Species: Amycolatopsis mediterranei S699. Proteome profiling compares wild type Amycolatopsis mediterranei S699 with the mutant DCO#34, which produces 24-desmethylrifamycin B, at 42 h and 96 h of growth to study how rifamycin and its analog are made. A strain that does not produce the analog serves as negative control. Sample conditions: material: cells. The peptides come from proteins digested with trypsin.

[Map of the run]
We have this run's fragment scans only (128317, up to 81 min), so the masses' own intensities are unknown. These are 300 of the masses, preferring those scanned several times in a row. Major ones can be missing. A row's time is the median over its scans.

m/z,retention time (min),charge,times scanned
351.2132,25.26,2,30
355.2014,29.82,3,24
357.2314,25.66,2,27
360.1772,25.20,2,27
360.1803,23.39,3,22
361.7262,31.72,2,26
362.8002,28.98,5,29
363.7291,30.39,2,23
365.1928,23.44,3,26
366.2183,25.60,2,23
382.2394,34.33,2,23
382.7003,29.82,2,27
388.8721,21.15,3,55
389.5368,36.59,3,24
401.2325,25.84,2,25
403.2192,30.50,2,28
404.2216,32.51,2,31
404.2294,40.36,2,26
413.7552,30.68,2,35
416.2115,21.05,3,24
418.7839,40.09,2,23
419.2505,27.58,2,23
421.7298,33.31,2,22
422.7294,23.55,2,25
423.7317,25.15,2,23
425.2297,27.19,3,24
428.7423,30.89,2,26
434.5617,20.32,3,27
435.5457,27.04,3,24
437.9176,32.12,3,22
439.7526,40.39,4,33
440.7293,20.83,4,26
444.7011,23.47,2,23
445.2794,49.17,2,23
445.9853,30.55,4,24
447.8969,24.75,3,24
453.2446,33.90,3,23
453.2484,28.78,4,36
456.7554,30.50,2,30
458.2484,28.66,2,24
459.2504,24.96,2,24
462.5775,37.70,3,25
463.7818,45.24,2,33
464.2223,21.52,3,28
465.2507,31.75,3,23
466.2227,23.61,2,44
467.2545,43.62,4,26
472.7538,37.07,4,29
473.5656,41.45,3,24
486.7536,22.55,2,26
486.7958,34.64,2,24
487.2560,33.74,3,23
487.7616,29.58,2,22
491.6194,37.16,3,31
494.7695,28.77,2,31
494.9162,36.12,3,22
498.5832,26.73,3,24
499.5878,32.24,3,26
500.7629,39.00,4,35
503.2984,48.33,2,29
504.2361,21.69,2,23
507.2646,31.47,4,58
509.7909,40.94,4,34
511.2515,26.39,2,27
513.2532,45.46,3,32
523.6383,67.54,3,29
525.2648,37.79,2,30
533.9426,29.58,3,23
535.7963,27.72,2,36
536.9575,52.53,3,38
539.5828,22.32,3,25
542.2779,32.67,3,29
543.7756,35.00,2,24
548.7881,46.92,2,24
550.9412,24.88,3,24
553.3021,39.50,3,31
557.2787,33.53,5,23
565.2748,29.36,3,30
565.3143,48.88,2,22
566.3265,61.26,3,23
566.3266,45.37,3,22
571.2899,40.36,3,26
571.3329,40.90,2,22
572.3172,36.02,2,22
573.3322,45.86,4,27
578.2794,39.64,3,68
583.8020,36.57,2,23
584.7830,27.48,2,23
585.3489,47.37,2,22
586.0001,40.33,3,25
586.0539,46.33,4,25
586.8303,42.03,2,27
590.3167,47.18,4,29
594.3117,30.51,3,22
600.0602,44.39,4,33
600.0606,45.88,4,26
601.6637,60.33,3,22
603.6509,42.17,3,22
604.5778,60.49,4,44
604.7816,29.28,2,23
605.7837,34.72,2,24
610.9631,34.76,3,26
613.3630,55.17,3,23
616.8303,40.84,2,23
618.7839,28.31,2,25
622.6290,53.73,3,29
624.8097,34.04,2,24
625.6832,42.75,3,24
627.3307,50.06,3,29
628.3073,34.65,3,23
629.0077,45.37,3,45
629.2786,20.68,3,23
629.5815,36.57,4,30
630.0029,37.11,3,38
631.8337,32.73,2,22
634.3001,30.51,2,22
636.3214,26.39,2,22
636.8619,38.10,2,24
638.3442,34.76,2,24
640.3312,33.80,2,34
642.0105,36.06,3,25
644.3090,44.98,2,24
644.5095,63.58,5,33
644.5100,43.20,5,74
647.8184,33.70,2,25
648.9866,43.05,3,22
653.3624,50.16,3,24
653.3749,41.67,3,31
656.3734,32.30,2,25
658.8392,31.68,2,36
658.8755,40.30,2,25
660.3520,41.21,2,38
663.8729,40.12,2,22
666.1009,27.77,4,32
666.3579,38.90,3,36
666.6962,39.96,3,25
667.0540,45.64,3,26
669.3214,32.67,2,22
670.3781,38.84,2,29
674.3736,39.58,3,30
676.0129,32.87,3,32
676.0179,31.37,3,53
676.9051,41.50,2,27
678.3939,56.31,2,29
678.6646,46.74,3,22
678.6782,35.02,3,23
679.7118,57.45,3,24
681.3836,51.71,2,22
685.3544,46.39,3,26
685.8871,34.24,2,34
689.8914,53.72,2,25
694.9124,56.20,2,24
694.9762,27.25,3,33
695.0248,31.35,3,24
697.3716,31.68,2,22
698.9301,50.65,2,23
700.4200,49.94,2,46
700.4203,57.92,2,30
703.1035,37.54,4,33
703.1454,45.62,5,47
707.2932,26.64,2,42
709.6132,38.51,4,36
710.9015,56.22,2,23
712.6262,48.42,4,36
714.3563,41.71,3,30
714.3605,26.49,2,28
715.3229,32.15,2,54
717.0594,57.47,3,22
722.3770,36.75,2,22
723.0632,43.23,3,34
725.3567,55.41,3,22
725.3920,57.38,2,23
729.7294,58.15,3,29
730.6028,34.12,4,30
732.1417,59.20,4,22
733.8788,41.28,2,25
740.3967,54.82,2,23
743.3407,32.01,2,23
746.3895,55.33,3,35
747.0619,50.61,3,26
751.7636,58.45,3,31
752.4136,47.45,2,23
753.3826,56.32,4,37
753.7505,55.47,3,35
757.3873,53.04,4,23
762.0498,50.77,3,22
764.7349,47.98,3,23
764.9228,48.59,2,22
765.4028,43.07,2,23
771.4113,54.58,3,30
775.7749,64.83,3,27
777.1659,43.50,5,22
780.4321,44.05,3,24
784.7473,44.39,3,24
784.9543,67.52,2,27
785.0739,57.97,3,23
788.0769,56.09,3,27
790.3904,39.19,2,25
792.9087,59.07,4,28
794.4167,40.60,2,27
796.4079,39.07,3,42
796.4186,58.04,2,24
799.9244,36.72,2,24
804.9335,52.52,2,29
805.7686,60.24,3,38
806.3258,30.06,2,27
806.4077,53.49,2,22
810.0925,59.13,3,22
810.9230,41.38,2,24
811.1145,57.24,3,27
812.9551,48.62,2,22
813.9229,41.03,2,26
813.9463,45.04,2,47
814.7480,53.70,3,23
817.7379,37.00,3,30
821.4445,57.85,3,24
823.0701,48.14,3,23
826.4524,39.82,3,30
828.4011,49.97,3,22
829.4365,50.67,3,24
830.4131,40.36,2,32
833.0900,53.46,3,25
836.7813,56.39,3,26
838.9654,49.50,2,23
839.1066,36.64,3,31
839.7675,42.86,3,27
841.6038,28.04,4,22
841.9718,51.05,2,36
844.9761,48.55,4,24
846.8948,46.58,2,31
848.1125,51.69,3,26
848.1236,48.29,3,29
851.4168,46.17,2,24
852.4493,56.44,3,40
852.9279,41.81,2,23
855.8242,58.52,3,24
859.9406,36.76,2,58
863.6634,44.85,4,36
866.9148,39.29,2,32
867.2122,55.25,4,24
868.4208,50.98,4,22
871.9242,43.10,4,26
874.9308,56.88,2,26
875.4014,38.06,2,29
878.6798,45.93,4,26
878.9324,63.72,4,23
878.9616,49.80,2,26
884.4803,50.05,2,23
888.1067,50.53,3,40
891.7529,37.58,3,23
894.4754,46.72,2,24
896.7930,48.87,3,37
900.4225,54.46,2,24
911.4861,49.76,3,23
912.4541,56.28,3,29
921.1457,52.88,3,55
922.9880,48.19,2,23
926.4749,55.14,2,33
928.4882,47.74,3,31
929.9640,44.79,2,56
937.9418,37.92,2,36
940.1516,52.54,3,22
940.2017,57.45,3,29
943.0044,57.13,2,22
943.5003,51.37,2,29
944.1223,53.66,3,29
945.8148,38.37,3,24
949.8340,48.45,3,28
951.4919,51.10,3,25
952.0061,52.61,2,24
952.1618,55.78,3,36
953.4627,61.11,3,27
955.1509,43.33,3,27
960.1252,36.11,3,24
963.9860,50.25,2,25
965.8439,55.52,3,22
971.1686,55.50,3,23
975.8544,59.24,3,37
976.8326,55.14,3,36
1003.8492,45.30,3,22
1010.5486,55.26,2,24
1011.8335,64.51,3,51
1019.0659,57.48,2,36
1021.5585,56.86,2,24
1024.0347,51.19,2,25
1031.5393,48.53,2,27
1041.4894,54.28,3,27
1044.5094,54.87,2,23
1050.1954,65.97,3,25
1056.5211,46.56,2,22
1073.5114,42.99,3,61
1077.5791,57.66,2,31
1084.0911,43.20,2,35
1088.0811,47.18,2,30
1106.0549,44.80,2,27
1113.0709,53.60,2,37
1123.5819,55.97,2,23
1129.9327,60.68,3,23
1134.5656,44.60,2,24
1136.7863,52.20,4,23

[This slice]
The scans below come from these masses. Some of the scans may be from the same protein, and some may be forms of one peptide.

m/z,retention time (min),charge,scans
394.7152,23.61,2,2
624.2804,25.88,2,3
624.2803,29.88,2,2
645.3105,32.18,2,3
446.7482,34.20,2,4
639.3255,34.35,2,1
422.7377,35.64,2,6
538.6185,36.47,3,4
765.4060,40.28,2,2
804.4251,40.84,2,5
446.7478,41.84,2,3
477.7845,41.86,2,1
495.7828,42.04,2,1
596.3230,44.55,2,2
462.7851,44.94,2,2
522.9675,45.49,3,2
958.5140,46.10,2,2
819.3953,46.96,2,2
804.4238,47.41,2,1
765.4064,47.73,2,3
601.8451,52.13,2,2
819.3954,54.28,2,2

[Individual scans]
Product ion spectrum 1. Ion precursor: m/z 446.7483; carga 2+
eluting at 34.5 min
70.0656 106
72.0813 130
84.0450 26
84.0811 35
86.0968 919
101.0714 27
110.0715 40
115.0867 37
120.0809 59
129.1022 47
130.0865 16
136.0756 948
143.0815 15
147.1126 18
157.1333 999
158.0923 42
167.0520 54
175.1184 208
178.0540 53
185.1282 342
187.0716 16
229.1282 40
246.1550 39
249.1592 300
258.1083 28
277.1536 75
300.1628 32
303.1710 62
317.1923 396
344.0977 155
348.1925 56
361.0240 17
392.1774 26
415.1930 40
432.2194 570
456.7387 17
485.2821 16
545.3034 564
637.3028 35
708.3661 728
First choice: ALYLDAAR (0.99)
From: Acyl-CoA dehydrogenase domain-containing protein (RAM_43275, A0A9R0P6I2)
Explained peaks:
y1: 175.1184
y2: 246.1550
y3: 317.1923
y4: 432.2194
y5: 545.3034
y6: 708.3661
b2: 185.1282
b3: 348.1925
y1-NH3: 158.0923
y2-NH3: 229.1282
y3-NH3: 300.1628
y4-NH3: 415.1930
a2: 157.1333
internal AA-CO: 115.0867
internal AA: 143.0815
internal DA: 187.0716
internal LY-CO: 249.1592
internal DAA: 258.1083
internal LY: 277.1536
L/I immonium: 86.0968
Y immonium: 136.0756

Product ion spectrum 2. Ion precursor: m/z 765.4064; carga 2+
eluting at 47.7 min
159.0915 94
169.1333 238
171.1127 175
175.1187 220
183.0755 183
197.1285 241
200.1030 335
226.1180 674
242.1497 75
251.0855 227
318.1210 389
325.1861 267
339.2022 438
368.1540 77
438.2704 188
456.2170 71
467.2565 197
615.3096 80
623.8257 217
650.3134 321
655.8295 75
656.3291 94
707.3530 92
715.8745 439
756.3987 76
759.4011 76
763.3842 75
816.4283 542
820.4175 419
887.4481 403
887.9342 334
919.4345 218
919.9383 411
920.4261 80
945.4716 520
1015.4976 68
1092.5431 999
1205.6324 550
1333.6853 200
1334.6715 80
First choice: VPQIFEGTNQIQR (0.99)
From: Acyl-CoA dehydrogenase domain-containing protein (RAM_43275, A0A9R0P6I2)
Explained peaks:
y1: 175.1187
y6: 759.4011
y7: 816.4283
y8: 945.4716
y9: 1092.5431
y10: 1205.6324
y11: 1333.6853
y12 2+: 715.8745
b2: 197.1285
b3: 325.1861
b4: 438.2704
y12-NH3 2+: 707.3530
a2: 169.1333
precursor-H2O 2+: 756.3987
internal PQ: 226.1180
internal QI: 242.1497
internal PQI: 339.2022
internal PQIFE: 615.3096

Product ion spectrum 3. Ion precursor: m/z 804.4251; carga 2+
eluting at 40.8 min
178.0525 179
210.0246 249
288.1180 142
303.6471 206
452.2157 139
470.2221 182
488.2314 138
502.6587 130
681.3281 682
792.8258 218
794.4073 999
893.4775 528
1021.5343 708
First choice: VTTDAVQVLGGAGYTR (0.90)
From: Acyl-CoA dehydrogenase domain-containing protein (RAM_43275, A0A9R0P6I2)
Explained peaks:
y7: 681.3281
y8: 794.4073
y9: 893.4775
y10: 1021.5343
b5: 488.2314
b5-H2O: 470.2221
internal TDA: 288.1180

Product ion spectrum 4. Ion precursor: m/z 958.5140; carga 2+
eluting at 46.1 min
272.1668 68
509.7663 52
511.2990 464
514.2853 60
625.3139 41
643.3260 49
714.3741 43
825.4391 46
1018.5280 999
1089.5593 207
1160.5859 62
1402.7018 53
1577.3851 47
First choice: ELTGIELAAPPTPDPAAPR (0.90)
From: Beta-lactamase class C (RAM_17600, A0A9R0NWL6)
Explained peaks:
y2: 272.1668
y5: 511.2990
y10: 1018.5280
y10 2+: 509.7663
y11: 1089.5593
y12: 1160.5859
y14: 1402.7018
b5: 514.2853
b6: 643.3260
b6-H2O: 625.3139

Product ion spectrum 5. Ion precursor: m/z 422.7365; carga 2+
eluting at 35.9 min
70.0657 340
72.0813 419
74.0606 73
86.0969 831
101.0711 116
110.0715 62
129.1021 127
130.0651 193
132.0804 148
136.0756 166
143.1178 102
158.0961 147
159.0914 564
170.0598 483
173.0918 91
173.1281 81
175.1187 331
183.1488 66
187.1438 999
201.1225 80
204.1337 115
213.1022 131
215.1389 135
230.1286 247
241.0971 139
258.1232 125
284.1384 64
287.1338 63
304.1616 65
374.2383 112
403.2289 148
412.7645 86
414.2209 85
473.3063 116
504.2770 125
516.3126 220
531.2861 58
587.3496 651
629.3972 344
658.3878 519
First choice: WAALVER (0.99)
From: Metal-binding protein (RAM_09105, A0A9R0NTD8)
Explained peaks:
y1: 175.1187
y2: 304.1616
y3: 403.2289
y4: 516.3126
y5: 587.3496
y6: 658.3878
b2: 258.1232
y2-NH3: 287.1338
a2: 230.1286
precursor-NH3 2+: 414.2209
V immonium: 72.0813
L/I immonium: 86.0969
W immonium: 159.0914

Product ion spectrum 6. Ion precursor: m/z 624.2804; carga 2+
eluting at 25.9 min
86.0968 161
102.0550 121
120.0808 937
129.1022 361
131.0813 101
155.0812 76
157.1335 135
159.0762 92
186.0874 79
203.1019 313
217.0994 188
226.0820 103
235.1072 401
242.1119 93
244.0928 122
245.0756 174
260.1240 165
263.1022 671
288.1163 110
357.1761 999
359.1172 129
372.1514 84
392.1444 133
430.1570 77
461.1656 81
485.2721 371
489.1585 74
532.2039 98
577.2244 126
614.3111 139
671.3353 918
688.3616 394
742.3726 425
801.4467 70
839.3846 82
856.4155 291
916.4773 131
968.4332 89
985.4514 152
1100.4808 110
First choice: FDENAGEKPGPS (0.99)
From: Metal-binding protein (RAM_09105, A0A9R0NTD8)
Explained peaks:
y2: 203.1019
y3: 260.1240
y4: 357.1761
y5: 485.2721
y6: 614.3111
y7: 671.3353
y8: 742.3726
y9: 856.4155
y10: 985.4514
y11: 1100.4808
b2: 263.1022
b3: 392.1444
b5: 577.2244
y3-H2O: 242.1119
y9-NH3: 839.3846
y10-NH3: 968.4332
b4-NH3: 489.1585
a2: 235.1072
internal PG: 155.0812
internal NA: 186.0874
internal EN-H2O: 226.0820
internal EN: 244.0928
internal DE: 245.0756
internal DEN: 359.1172
internal ENAG: 372.1514
internal DENA: 430.1570
E immonium: 102.0550
F immonium: 120.0808

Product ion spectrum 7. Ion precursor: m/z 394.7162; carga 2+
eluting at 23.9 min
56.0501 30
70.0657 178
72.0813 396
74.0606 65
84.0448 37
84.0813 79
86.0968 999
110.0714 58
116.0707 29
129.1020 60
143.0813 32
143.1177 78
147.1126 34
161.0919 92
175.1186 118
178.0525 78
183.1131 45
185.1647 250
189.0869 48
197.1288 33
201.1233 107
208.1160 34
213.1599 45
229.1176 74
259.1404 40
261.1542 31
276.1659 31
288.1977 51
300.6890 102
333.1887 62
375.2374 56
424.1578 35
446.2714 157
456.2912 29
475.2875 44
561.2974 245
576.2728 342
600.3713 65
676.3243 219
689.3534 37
First choice: VLGADSAR (0.50)
From: Beta-lactamase class C (RAM_17600, A0A9R0NWL6), if the peptide is right
Explained peaks:
y1: 175.1186
y3: 333.1887
y6: 576.2728
y7: 689.3534
b2: 213.1599
a2: 185.1647
V immonium: 72.0813
L/I immonium: 86.0968
Another precursor seems to contribute: IDDAVTR (2+, m/z 395.21): b2 229.1176, y2 276.1659, y3 375.2374, y4 446.2714, y5 561.2974, y6 676.3243

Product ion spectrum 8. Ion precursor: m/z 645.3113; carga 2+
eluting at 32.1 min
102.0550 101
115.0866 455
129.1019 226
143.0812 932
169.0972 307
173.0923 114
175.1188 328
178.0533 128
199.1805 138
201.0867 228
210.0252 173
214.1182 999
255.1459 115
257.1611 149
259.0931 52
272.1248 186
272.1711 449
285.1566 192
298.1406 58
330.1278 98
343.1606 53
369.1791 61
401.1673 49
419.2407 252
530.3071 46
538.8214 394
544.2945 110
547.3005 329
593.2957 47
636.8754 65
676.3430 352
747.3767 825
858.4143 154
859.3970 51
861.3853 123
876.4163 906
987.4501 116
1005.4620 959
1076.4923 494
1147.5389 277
First choice: AAAAEEAEQFPR (0.99)
From: Acyl-CoA dehydrogenase domain-containing protein (RAM_43275, A0A9R0P6I2)
Explained peaks:
y1: 175.1188
y2: 272.1711
y3: 419.2407
y4: 547.3005
y5: 676.3430
y6: 747.3767
y7: 876.4163
y8: 1005.4620
y9: 1076.4923
y10: 1147.5389
b2: 143.0812
b3: 214.1182
b4: 285.1566
y2-NH3: 255.1459
y7-H2O: 858.4143
y7-NH3: 859.3970
y8-H2O: 987.4501
a2: 115.0866
a4: 257.1611
internal AE-CO: 173.0923
internal AE: 201.0867
internal EE: 259.0931
internal AAE: 272.1248
internal AEE: 330.1278
internal AAAE: 343.1606
internal AAEE: 401.1673
E immonium: 102.0550

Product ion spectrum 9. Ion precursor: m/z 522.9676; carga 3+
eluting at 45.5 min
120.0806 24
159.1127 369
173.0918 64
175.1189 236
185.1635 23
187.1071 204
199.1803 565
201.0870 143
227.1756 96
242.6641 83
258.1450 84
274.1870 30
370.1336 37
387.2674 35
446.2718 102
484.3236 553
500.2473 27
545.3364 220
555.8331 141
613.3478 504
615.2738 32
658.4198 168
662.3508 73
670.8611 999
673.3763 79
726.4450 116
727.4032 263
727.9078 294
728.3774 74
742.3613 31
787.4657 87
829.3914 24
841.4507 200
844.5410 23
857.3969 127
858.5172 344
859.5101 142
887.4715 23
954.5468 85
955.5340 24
First choice: LIDDRIDLEPIVR (0.99)
From: Metal-binding protein (RAM_09105, A0A9R0NTD8)
Explained peaks:
y1: 175.1189
y2: 274.1870
y3: 387.2674
y4: 484.3236
y4 2+: 242.6641
y6: 726.4450
y9 2+: 555.8331
y10 2+: 613.3478
y11 2+: 670.8611
y12 2+: 727.4032
b2: 227.1756
b7: 841.4507
y11-NH3 2+: 662.3508
a2: 199.1803
internal IDDR: 500.2473
y12 2+ isotope: 727.9078

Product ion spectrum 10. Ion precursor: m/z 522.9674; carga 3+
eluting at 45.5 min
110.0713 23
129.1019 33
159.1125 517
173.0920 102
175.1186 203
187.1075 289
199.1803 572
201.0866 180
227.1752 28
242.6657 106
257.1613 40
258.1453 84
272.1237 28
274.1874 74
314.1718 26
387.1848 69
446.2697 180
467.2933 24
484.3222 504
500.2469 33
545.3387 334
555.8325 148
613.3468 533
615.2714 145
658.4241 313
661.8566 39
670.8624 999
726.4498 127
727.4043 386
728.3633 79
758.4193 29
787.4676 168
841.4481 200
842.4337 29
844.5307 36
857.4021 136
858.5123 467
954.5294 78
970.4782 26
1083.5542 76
The same precursor as scan 9 and at about the same time. Shared peaks include that scan's y2, y4, y4 2+, y6, y9 2+, y10 2+, y11 2+ and y12 2+.
First choice: LIDDRIDLEPIVR (0.99)
From: Metal-binding protein (RAM_09105, A0A9R0NTD8)
Explained peaks:
y1: 175.1186
y2: 274.1874
y4: 484.3222
y4 2+: 242.6657
y6: 726.4498
y9 2+: 555.8325
y10 2+: 613.3468
y11 2+: 670.8624
y12 2+: 727.4043
b2: 227.1752
b7: 841.4481
b8: 954.5294
y2-NH3: 257.1613
y4-NH3: 467.2933
y11-H2O 2+: 661.8566
a2: 199.1803
internal IDDR: 500.2469

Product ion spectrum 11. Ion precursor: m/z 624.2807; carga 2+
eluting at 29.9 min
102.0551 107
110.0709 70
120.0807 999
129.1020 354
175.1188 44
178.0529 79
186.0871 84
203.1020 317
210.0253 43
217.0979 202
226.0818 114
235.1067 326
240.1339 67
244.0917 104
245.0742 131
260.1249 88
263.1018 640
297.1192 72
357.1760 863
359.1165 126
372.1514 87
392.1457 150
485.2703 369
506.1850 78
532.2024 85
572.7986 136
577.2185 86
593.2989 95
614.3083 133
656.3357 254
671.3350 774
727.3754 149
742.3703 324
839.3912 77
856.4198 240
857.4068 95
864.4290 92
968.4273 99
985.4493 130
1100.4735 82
The same precursor as scan 6, but 4 min later. The peaks in common include that scan's y4, y5, y6, y7, y8, y9, y10 and y11.
First choice: FDENAGEKPGPS (0.99)
From: Metal-binding protein (RAM_09105, A0A9R0NTD8)
Explained peaks:
y2: 203.1020
y3: 260.1249
y4: 357.1760
y5: 485.2703
y6: 614.3083
y7: 671.3350
y8: 742.3703
y9: 856.4198
y10: 985.4493
y11: 1100.4735
b2: 263.1018
b3: 392.1457
b4: 506.1850
b5: 577.2185
y9-NH3: 839.3912
y10-NH3: 968.4273
a2: 235.1067
internal NA: 186.0871
internal EN-H2O: 226.0818
internal EN: 244.0917
internal DE: 245.0742
internal DEN: 359.1165
internal ENAG: 372.1514
E immonium: 102.0551
F immonium: 120.0807

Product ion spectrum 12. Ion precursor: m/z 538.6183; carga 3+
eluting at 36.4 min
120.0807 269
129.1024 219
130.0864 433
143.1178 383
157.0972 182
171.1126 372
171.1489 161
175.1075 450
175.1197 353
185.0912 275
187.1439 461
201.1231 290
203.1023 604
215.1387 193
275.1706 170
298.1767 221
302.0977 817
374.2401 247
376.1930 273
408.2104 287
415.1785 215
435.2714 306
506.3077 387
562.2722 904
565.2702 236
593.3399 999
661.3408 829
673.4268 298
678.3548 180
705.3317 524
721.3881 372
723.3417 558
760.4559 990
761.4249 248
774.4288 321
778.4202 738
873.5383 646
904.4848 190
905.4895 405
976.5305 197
First choice: VVGHDGGTIGQSAFLR (0.99)
From: Beta-lactamase class C (RAM_17600, A0A9R0NWL6)
Explained peaks:
y1: 175.1197
y3: 435.2714
y4: 506.3077
y5: 593.3399
y7: 778.4202
b6: 565.2702
b8: 723.3417
b8-H2O: 705.3317
a2: 171.1489
F immonium: 120.0807
Another precursor seems to contribute: TTISSLVVQK (2+, m/z 538.32): b2 203.1023, y2 275.1706, y3 374.2401, y6 673.4268, y7 760.4559, y8 873.5383

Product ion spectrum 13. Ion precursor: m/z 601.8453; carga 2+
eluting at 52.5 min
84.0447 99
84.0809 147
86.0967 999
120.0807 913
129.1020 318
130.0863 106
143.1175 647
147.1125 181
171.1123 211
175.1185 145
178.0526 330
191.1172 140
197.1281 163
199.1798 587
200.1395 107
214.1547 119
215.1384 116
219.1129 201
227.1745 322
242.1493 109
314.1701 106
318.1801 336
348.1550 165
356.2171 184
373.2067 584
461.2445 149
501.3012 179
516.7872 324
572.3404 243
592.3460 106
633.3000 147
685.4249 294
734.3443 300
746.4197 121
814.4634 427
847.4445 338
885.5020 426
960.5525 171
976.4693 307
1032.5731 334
First choice: GIFAELAKPEK (0.99)
From: Beta-lactamase class C (RAM_17600, A0A9R0NWL6)
Explained peaks:
y1: 147.1125
y3: 373.2067
y4: 501.3012
y5: 572.3404
y6: 685.4249
y7: 814.4634
y8: 885.5020
y9: 1032.5731
y9 2+: 516.7872
b2: 171.1123
b3: 318.1801
y1-H2O: 129.1020
y1-NH3: 130.0863
a2: 143.1175
internal FA-CO: 191.1172
internal AK: 200.1395
internal FA: 219.1129
internal AEL: 314.1701
internal FAE: 348.1550
E-H2O immonium: 84.0447
K-NH3 immonium: 84.0809
L/I immonium: 86.0967
F immonium: 120.0807
Another precursor seems to contribute: LLEITGDWQK (2+, m/z 601.82): b2 227.1745, b3 356.2171, y5 633.3000, y6 734.3443, y8 976.4693

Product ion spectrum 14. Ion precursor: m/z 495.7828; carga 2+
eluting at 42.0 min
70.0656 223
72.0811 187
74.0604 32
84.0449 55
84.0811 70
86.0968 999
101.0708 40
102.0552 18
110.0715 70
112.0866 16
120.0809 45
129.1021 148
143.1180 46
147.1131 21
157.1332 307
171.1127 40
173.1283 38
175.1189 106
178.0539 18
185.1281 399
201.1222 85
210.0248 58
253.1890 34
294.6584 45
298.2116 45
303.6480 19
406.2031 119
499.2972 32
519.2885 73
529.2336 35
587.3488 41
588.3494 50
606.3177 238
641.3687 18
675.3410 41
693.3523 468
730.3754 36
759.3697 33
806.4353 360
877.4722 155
First choice: IALSSLSSGR (0.99)
From: Acyl-CoA dehydrogenase domain-containing protein (RAM_43275, A0A9R0P6I2)
Explained peaks:
y1: 175.1189
y4: 406.2031
y5: 519.2885
y6: 606.3177
y7: 693.3523
y8: 806.4353
y9: 877.4722
b2: 185.1281
b3: 298.2116
y6-H2O 2+: 294.6584
y7-H2O: 675.3410
a2: 157.1332
internal LS-CO: 173.1283
internal LS: 201.1222
L/I immonium: 86.0968
R-NH3 immonium: 112.0866

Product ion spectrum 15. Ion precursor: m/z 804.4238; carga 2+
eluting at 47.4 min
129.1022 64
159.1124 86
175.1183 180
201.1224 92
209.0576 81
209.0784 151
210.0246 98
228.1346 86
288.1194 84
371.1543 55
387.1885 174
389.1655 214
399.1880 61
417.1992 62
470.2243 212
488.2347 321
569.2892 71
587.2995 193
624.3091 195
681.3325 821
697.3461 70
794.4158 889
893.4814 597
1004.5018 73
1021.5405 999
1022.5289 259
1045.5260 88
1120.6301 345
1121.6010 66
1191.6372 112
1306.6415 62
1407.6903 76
Same precursor as scan 3, but 7 min later. Recurring here: scan 3's b5, y7, y8, y9 and y10.
First choice: VTTDAVQVLGGAGYTR (0.99)
From: Acyl-CoA dehydrogenase domain-containing protein (RAM_43275, A0A9R0P6I2)
Explained peaks:
y1: 175.1183
y6: 624.3091
y7: 681.3325
y8: 794.4158
y9: 893.4814
y10: 1021.5405
y12: 1191.6372
b2: 201.1224
b4: 417.1992
b5: 488.2347
b6: 587.2995
y10-NH3: 1004.5018
b4-H2O: 399.1880
b5-H2O: 470.2243
b6-H2O: 569.2892
b7-H2O: 697.3461
internal VQ: 228.1346
internal TDA: 288.1194
internal TDAV: 387.1885
internal TTDA: 389.1655

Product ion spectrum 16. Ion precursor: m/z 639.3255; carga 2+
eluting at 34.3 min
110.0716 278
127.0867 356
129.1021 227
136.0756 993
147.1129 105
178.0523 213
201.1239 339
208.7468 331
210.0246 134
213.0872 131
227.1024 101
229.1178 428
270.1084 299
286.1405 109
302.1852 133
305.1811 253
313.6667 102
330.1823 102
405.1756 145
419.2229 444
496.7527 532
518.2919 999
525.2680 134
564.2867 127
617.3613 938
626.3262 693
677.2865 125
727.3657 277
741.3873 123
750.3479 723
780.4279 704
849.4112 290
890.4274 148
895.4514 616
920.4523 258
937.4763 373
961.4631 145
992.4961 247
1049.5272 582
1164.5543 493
First choice: LDGPDYVVNGTK (0.99)
From: Acyl-CoA dehydrogenase domain-containing protein (RAM_43275, A0A9R0P6I2)
Explained peaks:
y1: 147.1129
y3: 305.1811
y4: 419.2229
y5: 518.2919
y6: 617.3613
y7: 780.4279
y8: 895.4514
y9: 992.4961
y9 2+: 496.7527
y10: 1049.5272
y10 2+: 525.2680
y11: 1164.5543
b2: 229.1178
b3: 286.1405
y1-H2O: 129.1021
a2: 201.1239
internal PD: 213.0872
internal DGP: 270.1084
Y immonium: 136.0756

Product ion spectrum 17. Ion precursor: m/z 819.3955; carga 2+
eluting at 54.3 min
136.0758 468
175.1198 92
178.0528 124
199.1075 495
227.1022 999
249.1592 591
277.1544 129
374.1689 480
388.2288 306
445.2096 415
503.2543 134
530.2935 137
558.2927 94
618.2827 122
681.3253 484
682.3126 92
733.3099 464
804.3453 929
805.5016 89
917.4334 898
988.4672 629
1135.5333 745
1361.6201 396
First choice: YLPEFALADDDAAAR (0.99)
From: Beta-lactamase class C (RAM_17600, A0A9R0NWL6)
Explained peaks:
y1: 175.1198
y4: 388.2288
y6: 618.2827
y7: 733.3099
y8: 804.3453
y9: 917.4334
y10: 988.4672
y13: 1361.6201
y13 2+: 681.3253
b2: 277.1544
b4: 503.2543
b10: 1135.5333
a2: 249.1592
internal PE-CO: 199.1075
internal PE: 227.1022
internal PEF: 374.1689
internal PEFA: 445.2096
internal PEFAL: 558.2927
Y immonium: 136.0758

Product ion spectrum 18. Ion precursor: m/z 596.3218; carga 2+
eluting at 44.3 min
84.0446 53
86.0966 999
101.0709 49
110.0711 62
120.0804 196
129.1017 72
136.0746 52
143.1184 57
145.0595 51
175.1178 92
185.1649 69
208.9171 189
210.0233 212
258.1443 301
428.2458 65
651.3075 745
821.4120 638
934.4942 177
First choice: SGLLGLPYSER (0.99)
From: Acyl-CoA dehydrogenase domain-containing protein (RAM_43275, A0A9R0P6I2)
Explained peaks:
y1: 175.1178
y5: 651.3075
y7: 821.4120
y8: 934.4942
b2: 145.0595
b3: 258.1443
b5: 428.2458
E-H2O immonium: 84.0446
L/I immonium: 86.0966
Y immonium: 136.0746

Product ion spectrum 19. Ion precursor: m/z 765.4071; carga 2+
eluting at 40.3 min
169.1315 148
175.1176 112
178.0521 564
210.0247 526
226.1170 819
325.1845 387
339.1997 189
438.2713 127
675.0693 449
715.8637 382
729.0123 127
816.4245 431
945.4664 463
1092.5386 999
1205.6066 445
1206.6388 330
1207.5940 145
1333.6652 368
Same precursor as scan 2, but 7 min earlier. The peaks in common include scan 2's b4, y1, y7, y8, y9, y10, y11 and y12 2+.
First choice: VPQIFEGTNQIQR (0.99)
From: Acyl-CoA dehydrogenase domain-containing protein (RAM_43275, A0A9R0P6I2)
Explained peaks:
y1: 175.1176
y7: 816.4245
y8: 945.4664
y9: 1092.5386
y10: 1205.6066
y11: 1333.6652
y12 2+: 715.8637
b3: 325.1845
b4: 438.2713
a2: 169.1315
internal PQ: 226.1170
internal PQI: 339.1997

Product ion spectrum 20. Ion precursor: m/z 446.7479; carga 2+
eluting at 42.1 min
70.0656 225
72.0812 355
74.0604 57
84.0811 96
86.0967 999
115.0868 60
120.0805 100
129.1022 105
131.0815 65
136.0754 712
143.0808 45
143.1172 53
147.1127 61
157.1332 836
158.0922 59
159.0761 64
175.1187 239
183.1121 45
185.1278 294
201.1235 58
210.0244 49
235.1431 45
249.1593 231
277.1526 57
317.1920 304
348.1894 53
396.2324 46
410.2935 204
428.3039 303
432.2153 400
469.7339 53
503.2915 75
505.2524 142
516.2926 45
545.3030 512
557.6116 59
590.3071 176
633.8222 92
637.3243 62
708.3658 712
The same precursor as scan 1, but 8 min later. The peaks in common include scan 1's b2, b3, y1, y3, y4, y5 and y6.
First choice: ALYLDAAR (0.99)
From: Acyl-CoA dehydrogenase domain-containing protein (RAM_43275, A0A9R0P6I2)
Explained peaks:
y1: 175.1187
y3: 317.1920
y4: 432.2153
y5: 545.3030
y6: 708.3658
b2: 185.1278
b3: 348.1894
y1-NH3: 158.0922
a2: 157.1332
internal AA-CO: 115.0868
internal AA: 143.0808
internal LY-CO: 249.1593
internal LY: 277.1526
L/I immonium: 86.0967
Y immonium: 136.0754

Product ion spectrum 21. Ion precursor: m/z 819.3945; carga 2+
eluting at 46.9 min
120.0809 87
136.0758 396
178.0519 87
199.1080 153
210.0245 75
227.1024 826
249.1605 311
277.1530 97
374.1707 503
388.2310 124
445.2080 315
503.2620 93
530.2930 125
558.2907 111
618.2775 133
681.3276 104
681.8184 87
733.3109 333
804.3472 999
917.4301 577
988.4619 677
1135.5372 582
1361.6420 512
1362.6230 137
The same precursor as scan 17, but 7 min earlier. The peaks in common include that scan's y4, y6, y7, y8, y9, y10, y13 and y13 2+.
First choice: YLPEFALADDDAAAR (0.99)
From: Beta-lactamase class C (RAM_17600, A0A9R0NWL6)
Explained peaks:
y4: 388.2310
y5: 503.2620
y6: 618.2775
y7: 733.3109
y8: 804.3472
y9: 917.4301
y10: 988.4619
y13: 1361.6420
y13 2+: 681.3276
b2: 277.1530
b10: 1135.5372
a2: 249.1605
internal PE-CO: 199.1080
internal PE: 227.1024
internal PEF: 374.1707
internal PEFA: 445.2080
internal PEFAL: 558.2907
F immonium: 120.0809
Y immonium: 136.0758

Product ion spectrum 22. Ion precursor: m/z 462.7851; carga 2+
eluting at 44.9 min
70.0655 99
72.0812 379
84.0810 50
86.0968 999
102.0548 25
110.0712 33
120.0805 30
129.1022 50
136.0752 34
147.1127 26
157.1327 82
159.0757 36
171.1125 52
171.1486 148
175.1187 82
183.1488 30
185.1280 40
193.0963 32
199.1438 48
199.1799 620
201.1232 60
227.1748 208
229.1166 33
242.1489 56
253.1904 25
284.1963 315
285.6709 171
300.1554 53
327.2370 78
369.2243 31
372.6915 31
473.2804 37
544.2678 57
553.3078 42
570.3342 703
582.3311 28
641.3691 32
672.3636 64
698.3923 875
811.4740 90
First choice: LLGAPGAGLR (0.99)
From: Acyl-CoA dehydrogenase domain-containing protein (RAM_43275, A0A9R0P6I2)
Explained peaks:
y1: 175.1187
y5: 473.2804
y6: 570.3342
y6 2+: 285.6709
y7: 641.3691
y8: 698.3923
y9: 811.4740
b2: 227.1748
b3: 284.1963
y6-NH3: 553.3078
a2: 199.1799
internal LG: 171.1125
internal LGA: 242.1489
P immonium: 70.0655
L/I immonium: 86.0968

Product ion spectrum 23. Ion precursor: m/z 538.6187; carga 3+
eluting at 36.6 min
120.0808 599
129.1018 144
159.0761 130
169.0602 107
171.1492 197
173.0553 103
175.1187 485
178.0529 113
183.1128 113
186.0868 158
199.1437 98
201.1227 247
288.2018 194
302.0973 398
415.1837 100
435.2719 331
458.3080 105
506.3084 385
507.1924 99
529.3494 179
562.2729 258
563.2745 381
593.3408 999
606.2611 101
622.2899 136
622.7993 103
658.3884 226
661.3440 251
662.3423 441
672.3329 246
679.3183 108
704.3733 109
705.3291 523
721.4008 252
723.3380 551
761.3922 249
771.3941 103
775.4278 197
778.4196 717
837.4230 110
Same precursor as scan 12 and at about the same time. The peaks in common include that scan's b8, y1, y3, y4, y5 and y7.
First choice: VVGHDGGTIGQSAFLR (0.99)
From: Beta-lactamase class C (RAM_17600, A0A9R0NWL6)
Explained peaks:
y1: 175.1187
y2: 288.2018
y3: 435.2719
y4: 506.3084
y5: 593.3408
y6: 721.4008
y7: 778.4196
b2: 199.1437
b7: 622.2899
b8: 723.3380
y6-NH3: 704.3733
y7-NH3: 761.3922
b8-H2O: 705.3291
a2: 171.1492
internal GT: 159.0761
internal DG: 173.0553
internal GQ: 186.0868
F immonium: 120.0808

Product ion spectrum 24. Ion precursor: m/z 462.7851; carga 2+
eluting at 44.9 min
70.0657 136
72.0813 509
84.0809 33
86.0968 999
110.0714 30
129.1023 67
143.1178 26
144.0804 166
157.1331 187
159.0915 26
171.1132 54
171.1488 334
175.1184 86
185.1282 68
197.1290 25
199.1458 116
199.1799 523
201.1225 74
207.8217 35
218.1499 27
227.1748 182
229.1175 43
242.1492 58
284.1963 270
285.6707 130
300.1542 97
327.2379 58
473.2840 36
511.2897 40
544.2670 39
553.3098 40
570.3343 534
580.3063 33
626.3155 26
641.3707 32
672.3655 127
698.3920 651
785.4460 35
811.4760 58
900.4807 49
The same precursor as scan 22 and at about the same time. Shared peaks include scan 22's b3, y1, y5, y6, y6 2+, y7, y8 and y9.
First choice: LLGAPGAGLR (0.99)
From: Acyl-CoA dehydrogenase domain-containing protein (RAM_43275, A0A9R0P6I2)
Explained peaks:
y1: 175.1184
y5: 473.2840
y6: 570.3343
y6 2+: 285.6707
y7: 641.3707
y8: 698.3920
y9: 811.4760
b2: 227.1748
b3: 284.1963
y6-NH3: 553.3098
a2: 199.1799
internal LG-CO: 143.1178
internal LG: 171.1132
internal LGA: 242.1492
P immonium: 70.0657
L/I immonium: 86.0968

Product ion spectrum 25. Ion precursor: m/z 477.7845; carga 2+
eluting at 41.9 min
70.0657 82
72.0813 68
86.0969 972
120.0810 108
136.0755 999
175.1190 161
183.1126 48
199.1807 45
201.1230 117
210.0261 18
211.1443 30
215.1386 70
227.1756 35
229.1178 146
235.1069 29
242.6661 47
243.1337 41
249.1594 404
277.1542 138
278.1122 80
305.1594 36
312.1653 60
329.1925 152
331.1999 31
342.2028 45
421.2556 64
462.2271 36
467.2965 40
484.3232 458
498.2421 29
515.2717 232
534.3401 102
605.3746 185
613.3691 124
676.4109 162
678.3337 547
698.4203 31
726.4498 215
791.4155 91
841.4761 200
Compared with scan 10, the neutral mass is about 612.33 Da lighter. Shared peaks include scan 10's y1, y4, y4 2+ and y6. Moved by the same mass: scan 10's b7 to 229.1178 (b2 here), b8 to 342.2028 (b3 here).
First choice: IDLEPIVR (0.99)
From: Metal-binding protein (RAM_09105, A0A9R0NTD8)
Explained peaks:
y1: 175.1190
y4: 484.3232
y4 2+: 242.6661
y5: 613.3691
y6: 726.4498
y7: 841.4761
b2: 229.1178
b3: 342.2028
y4-NH3: 467.2965
a2: 201.1230
internal PI: 211.1443
internal LE-CO: 215.1386
internal LE: 243.1337
P immonium: 70.0657
V immonium: 72.0813
L/I immonium: 86.0969
Another precursor seems to contribute: GGYAAIVFR (2+, m/z 477.26): b3 278.1122, y3 421.2556, y4 534.3401, y5 605.3746, y6 676.4109

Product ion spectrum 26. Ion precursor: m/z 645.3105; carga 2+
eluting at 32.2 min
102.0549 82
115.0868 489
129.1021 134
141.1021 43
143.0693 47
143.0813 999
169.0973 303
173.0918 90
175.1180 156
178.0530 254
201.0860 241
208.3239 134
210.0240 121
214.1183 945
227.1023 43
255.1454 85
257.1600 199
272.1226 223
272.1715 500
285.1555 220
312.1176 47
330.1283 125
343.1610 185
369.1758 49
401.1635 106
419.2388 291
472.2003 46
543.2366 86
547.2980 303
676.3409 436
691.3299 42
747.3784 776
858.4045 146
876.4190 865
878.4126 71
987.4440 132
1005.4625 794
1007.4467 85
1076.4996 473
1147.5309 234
The same precursor as scan 8 and at about the same time. Recurring here: scan 8's y3, y4, y5, y6, y7, y8, y9 and y10.
First choice: AAAAEEAEQFPR (0.99)
From: Acyl-CoA dehydrogenase domain-containing protein (RAM_43275, A0A9R0P6I2)
Explained peaks:
y1: 175.1180
y2: 272.1715
y3: 419.2388
y4: 547.2980
y5: 676.3409
y6: 747.3784
y7: 876.4190
y8: 1005.4625
y9: 1076.4996
y10: 1147.5309
b2: 143.0813
b3: 214.1183
b4: 285.1555
b6: 543.2366
y2-NH3: 255.1454
y7-H2O: 858.4045
y8-H2O: 987.4440
a2: 115.0868
a4: 257.1600
internal AE-CO: 173.0918
internal AE: 201.0860
internal AAE: 272.1226
internal AEE-H2O: 312.1176
internal AEE: 330.1283
internal AAAE: 343.1610
internal AAEE: 401.1635
E immonium: 102.0549

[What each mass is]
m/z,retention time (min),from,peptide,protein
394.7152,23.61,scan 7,VLGADSAR (only a guess),"Beta-lactamase class C (A0A9R0NWL6), if the peptide is right"
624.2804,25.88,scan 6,FDENAGEKPGPS,Metal-binding protein (A0A9R0NTD8)
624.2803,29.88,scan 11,FDENAGEKPGPS,Metal-binding protein (A0A9R0NTD8)
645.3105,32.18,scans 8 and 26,AAAAEEAEQFPR,Acyl-CoA dehydrogenase domain-containing protein (A0A9R0P6I2)
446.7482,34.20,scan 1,ALYLDAAR,Acyl-CoA dehydrogenase domain-containing protein (A0A9R0P6I2)
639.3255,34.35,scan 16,LDGPDYVVNGTK,Acyl-CoA dehydrogenase domain-containing protein (A0A9R0P6I2)
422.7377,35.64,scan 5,WAALVER,Metal-binding protein (A0A9R0NTD8)
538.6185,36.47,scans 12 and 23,VVGHDGGTIGQSAFLR,Beta-lactamase class C (A0A9R0NWL6)
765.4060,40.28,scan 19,VPQIFEGTNQIQR,Acyl-CoA dehydrogenase domain-containing protein (A0A9R0P6I2)
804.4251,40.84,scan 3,VTTDAVQVLGGAGYTR,Acyl-CoA dehydrogenase domain-containing protein (A0A9R0P6I2)
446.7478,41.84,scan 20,ALYLDAAR,Acyl-CoA dehydrogenase domain-containing protein (A0A9R0P6I2)
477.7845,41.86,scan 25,IDLEPIVR,Metal-binding protein (A0A9R0NTD8)
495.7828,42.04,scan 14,IALSSLSSGR,Acyl-CoA dehydrogenase domain-containing protein (A0A9R0P6I2)
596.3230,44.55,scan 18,SGLLGLPYSER,Acyl-CoA dehydrogenase domain-containing protein (A0A9R0P6I2)
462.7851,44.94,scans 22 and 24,LLGAPGAGLR,Acyl-CoA dehydrogenase domain-containing protein (A0A9R0P6I2)
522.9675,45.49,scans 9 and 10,LIDDRIDLEPIVR,Metal-binding protein (A0A9R0NTD8)
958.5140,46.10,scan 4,ELTGIELAAPPTPDPAAPR,Beta-lactamase class C (A0A9R0NWL6)
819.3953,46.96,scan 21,YLPEFALADDDAAAR,Beta-lactamase class C (A0A9R0NWL6)
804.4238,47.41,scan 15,VTTDAVQVLGGAGYTR,Acyl-CoA dehydrogenase domain-containing protein (A0A9R0P6I2)
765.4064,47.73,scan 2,VPQIFEGTNQIQR,Acyl-CoA dehydrogenase domain-containing protein (A0A9R0P6I2)
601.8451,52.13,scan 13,GIFAELAKPEK,Beta-lactamase class C (A0A9R0NWL6)
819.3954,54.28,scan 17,YLPEFALADDDAAAR,Beta-lactamase class C (A0A9R0NWL6)

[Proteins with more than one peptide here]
- Scans 1, 2, 3, 8, 14, 15, 16, 18, 19, 20, 22, 24 and 26: 8 peptides of Acyl-CoA dehydrogenase domain-containing protein (RAM_43275, A0A9R0P6I2). These scans cover residues 31-42, 51-61, 145-156, 222-241, 295-302, 328-343 and 356-368 of its 378 residues.
- Scans 4, 12, 13, 17, 21 and 23: 4 peptides of Beta-lactamase class C (RAM_17600, A0A9R0NWL6). These scans cover residues 91-105, 302-317, 349-367 and 402-412 of its 461 residues. Scan 7 may belong here too.
- Scans 5, 6, 9, 10, 11 and 25: 4 peptides of Metal-binding protein (RAM_09105, A0A9R0NTD8). These scans cover residues 127-139 and 183-201 of its 201 residues.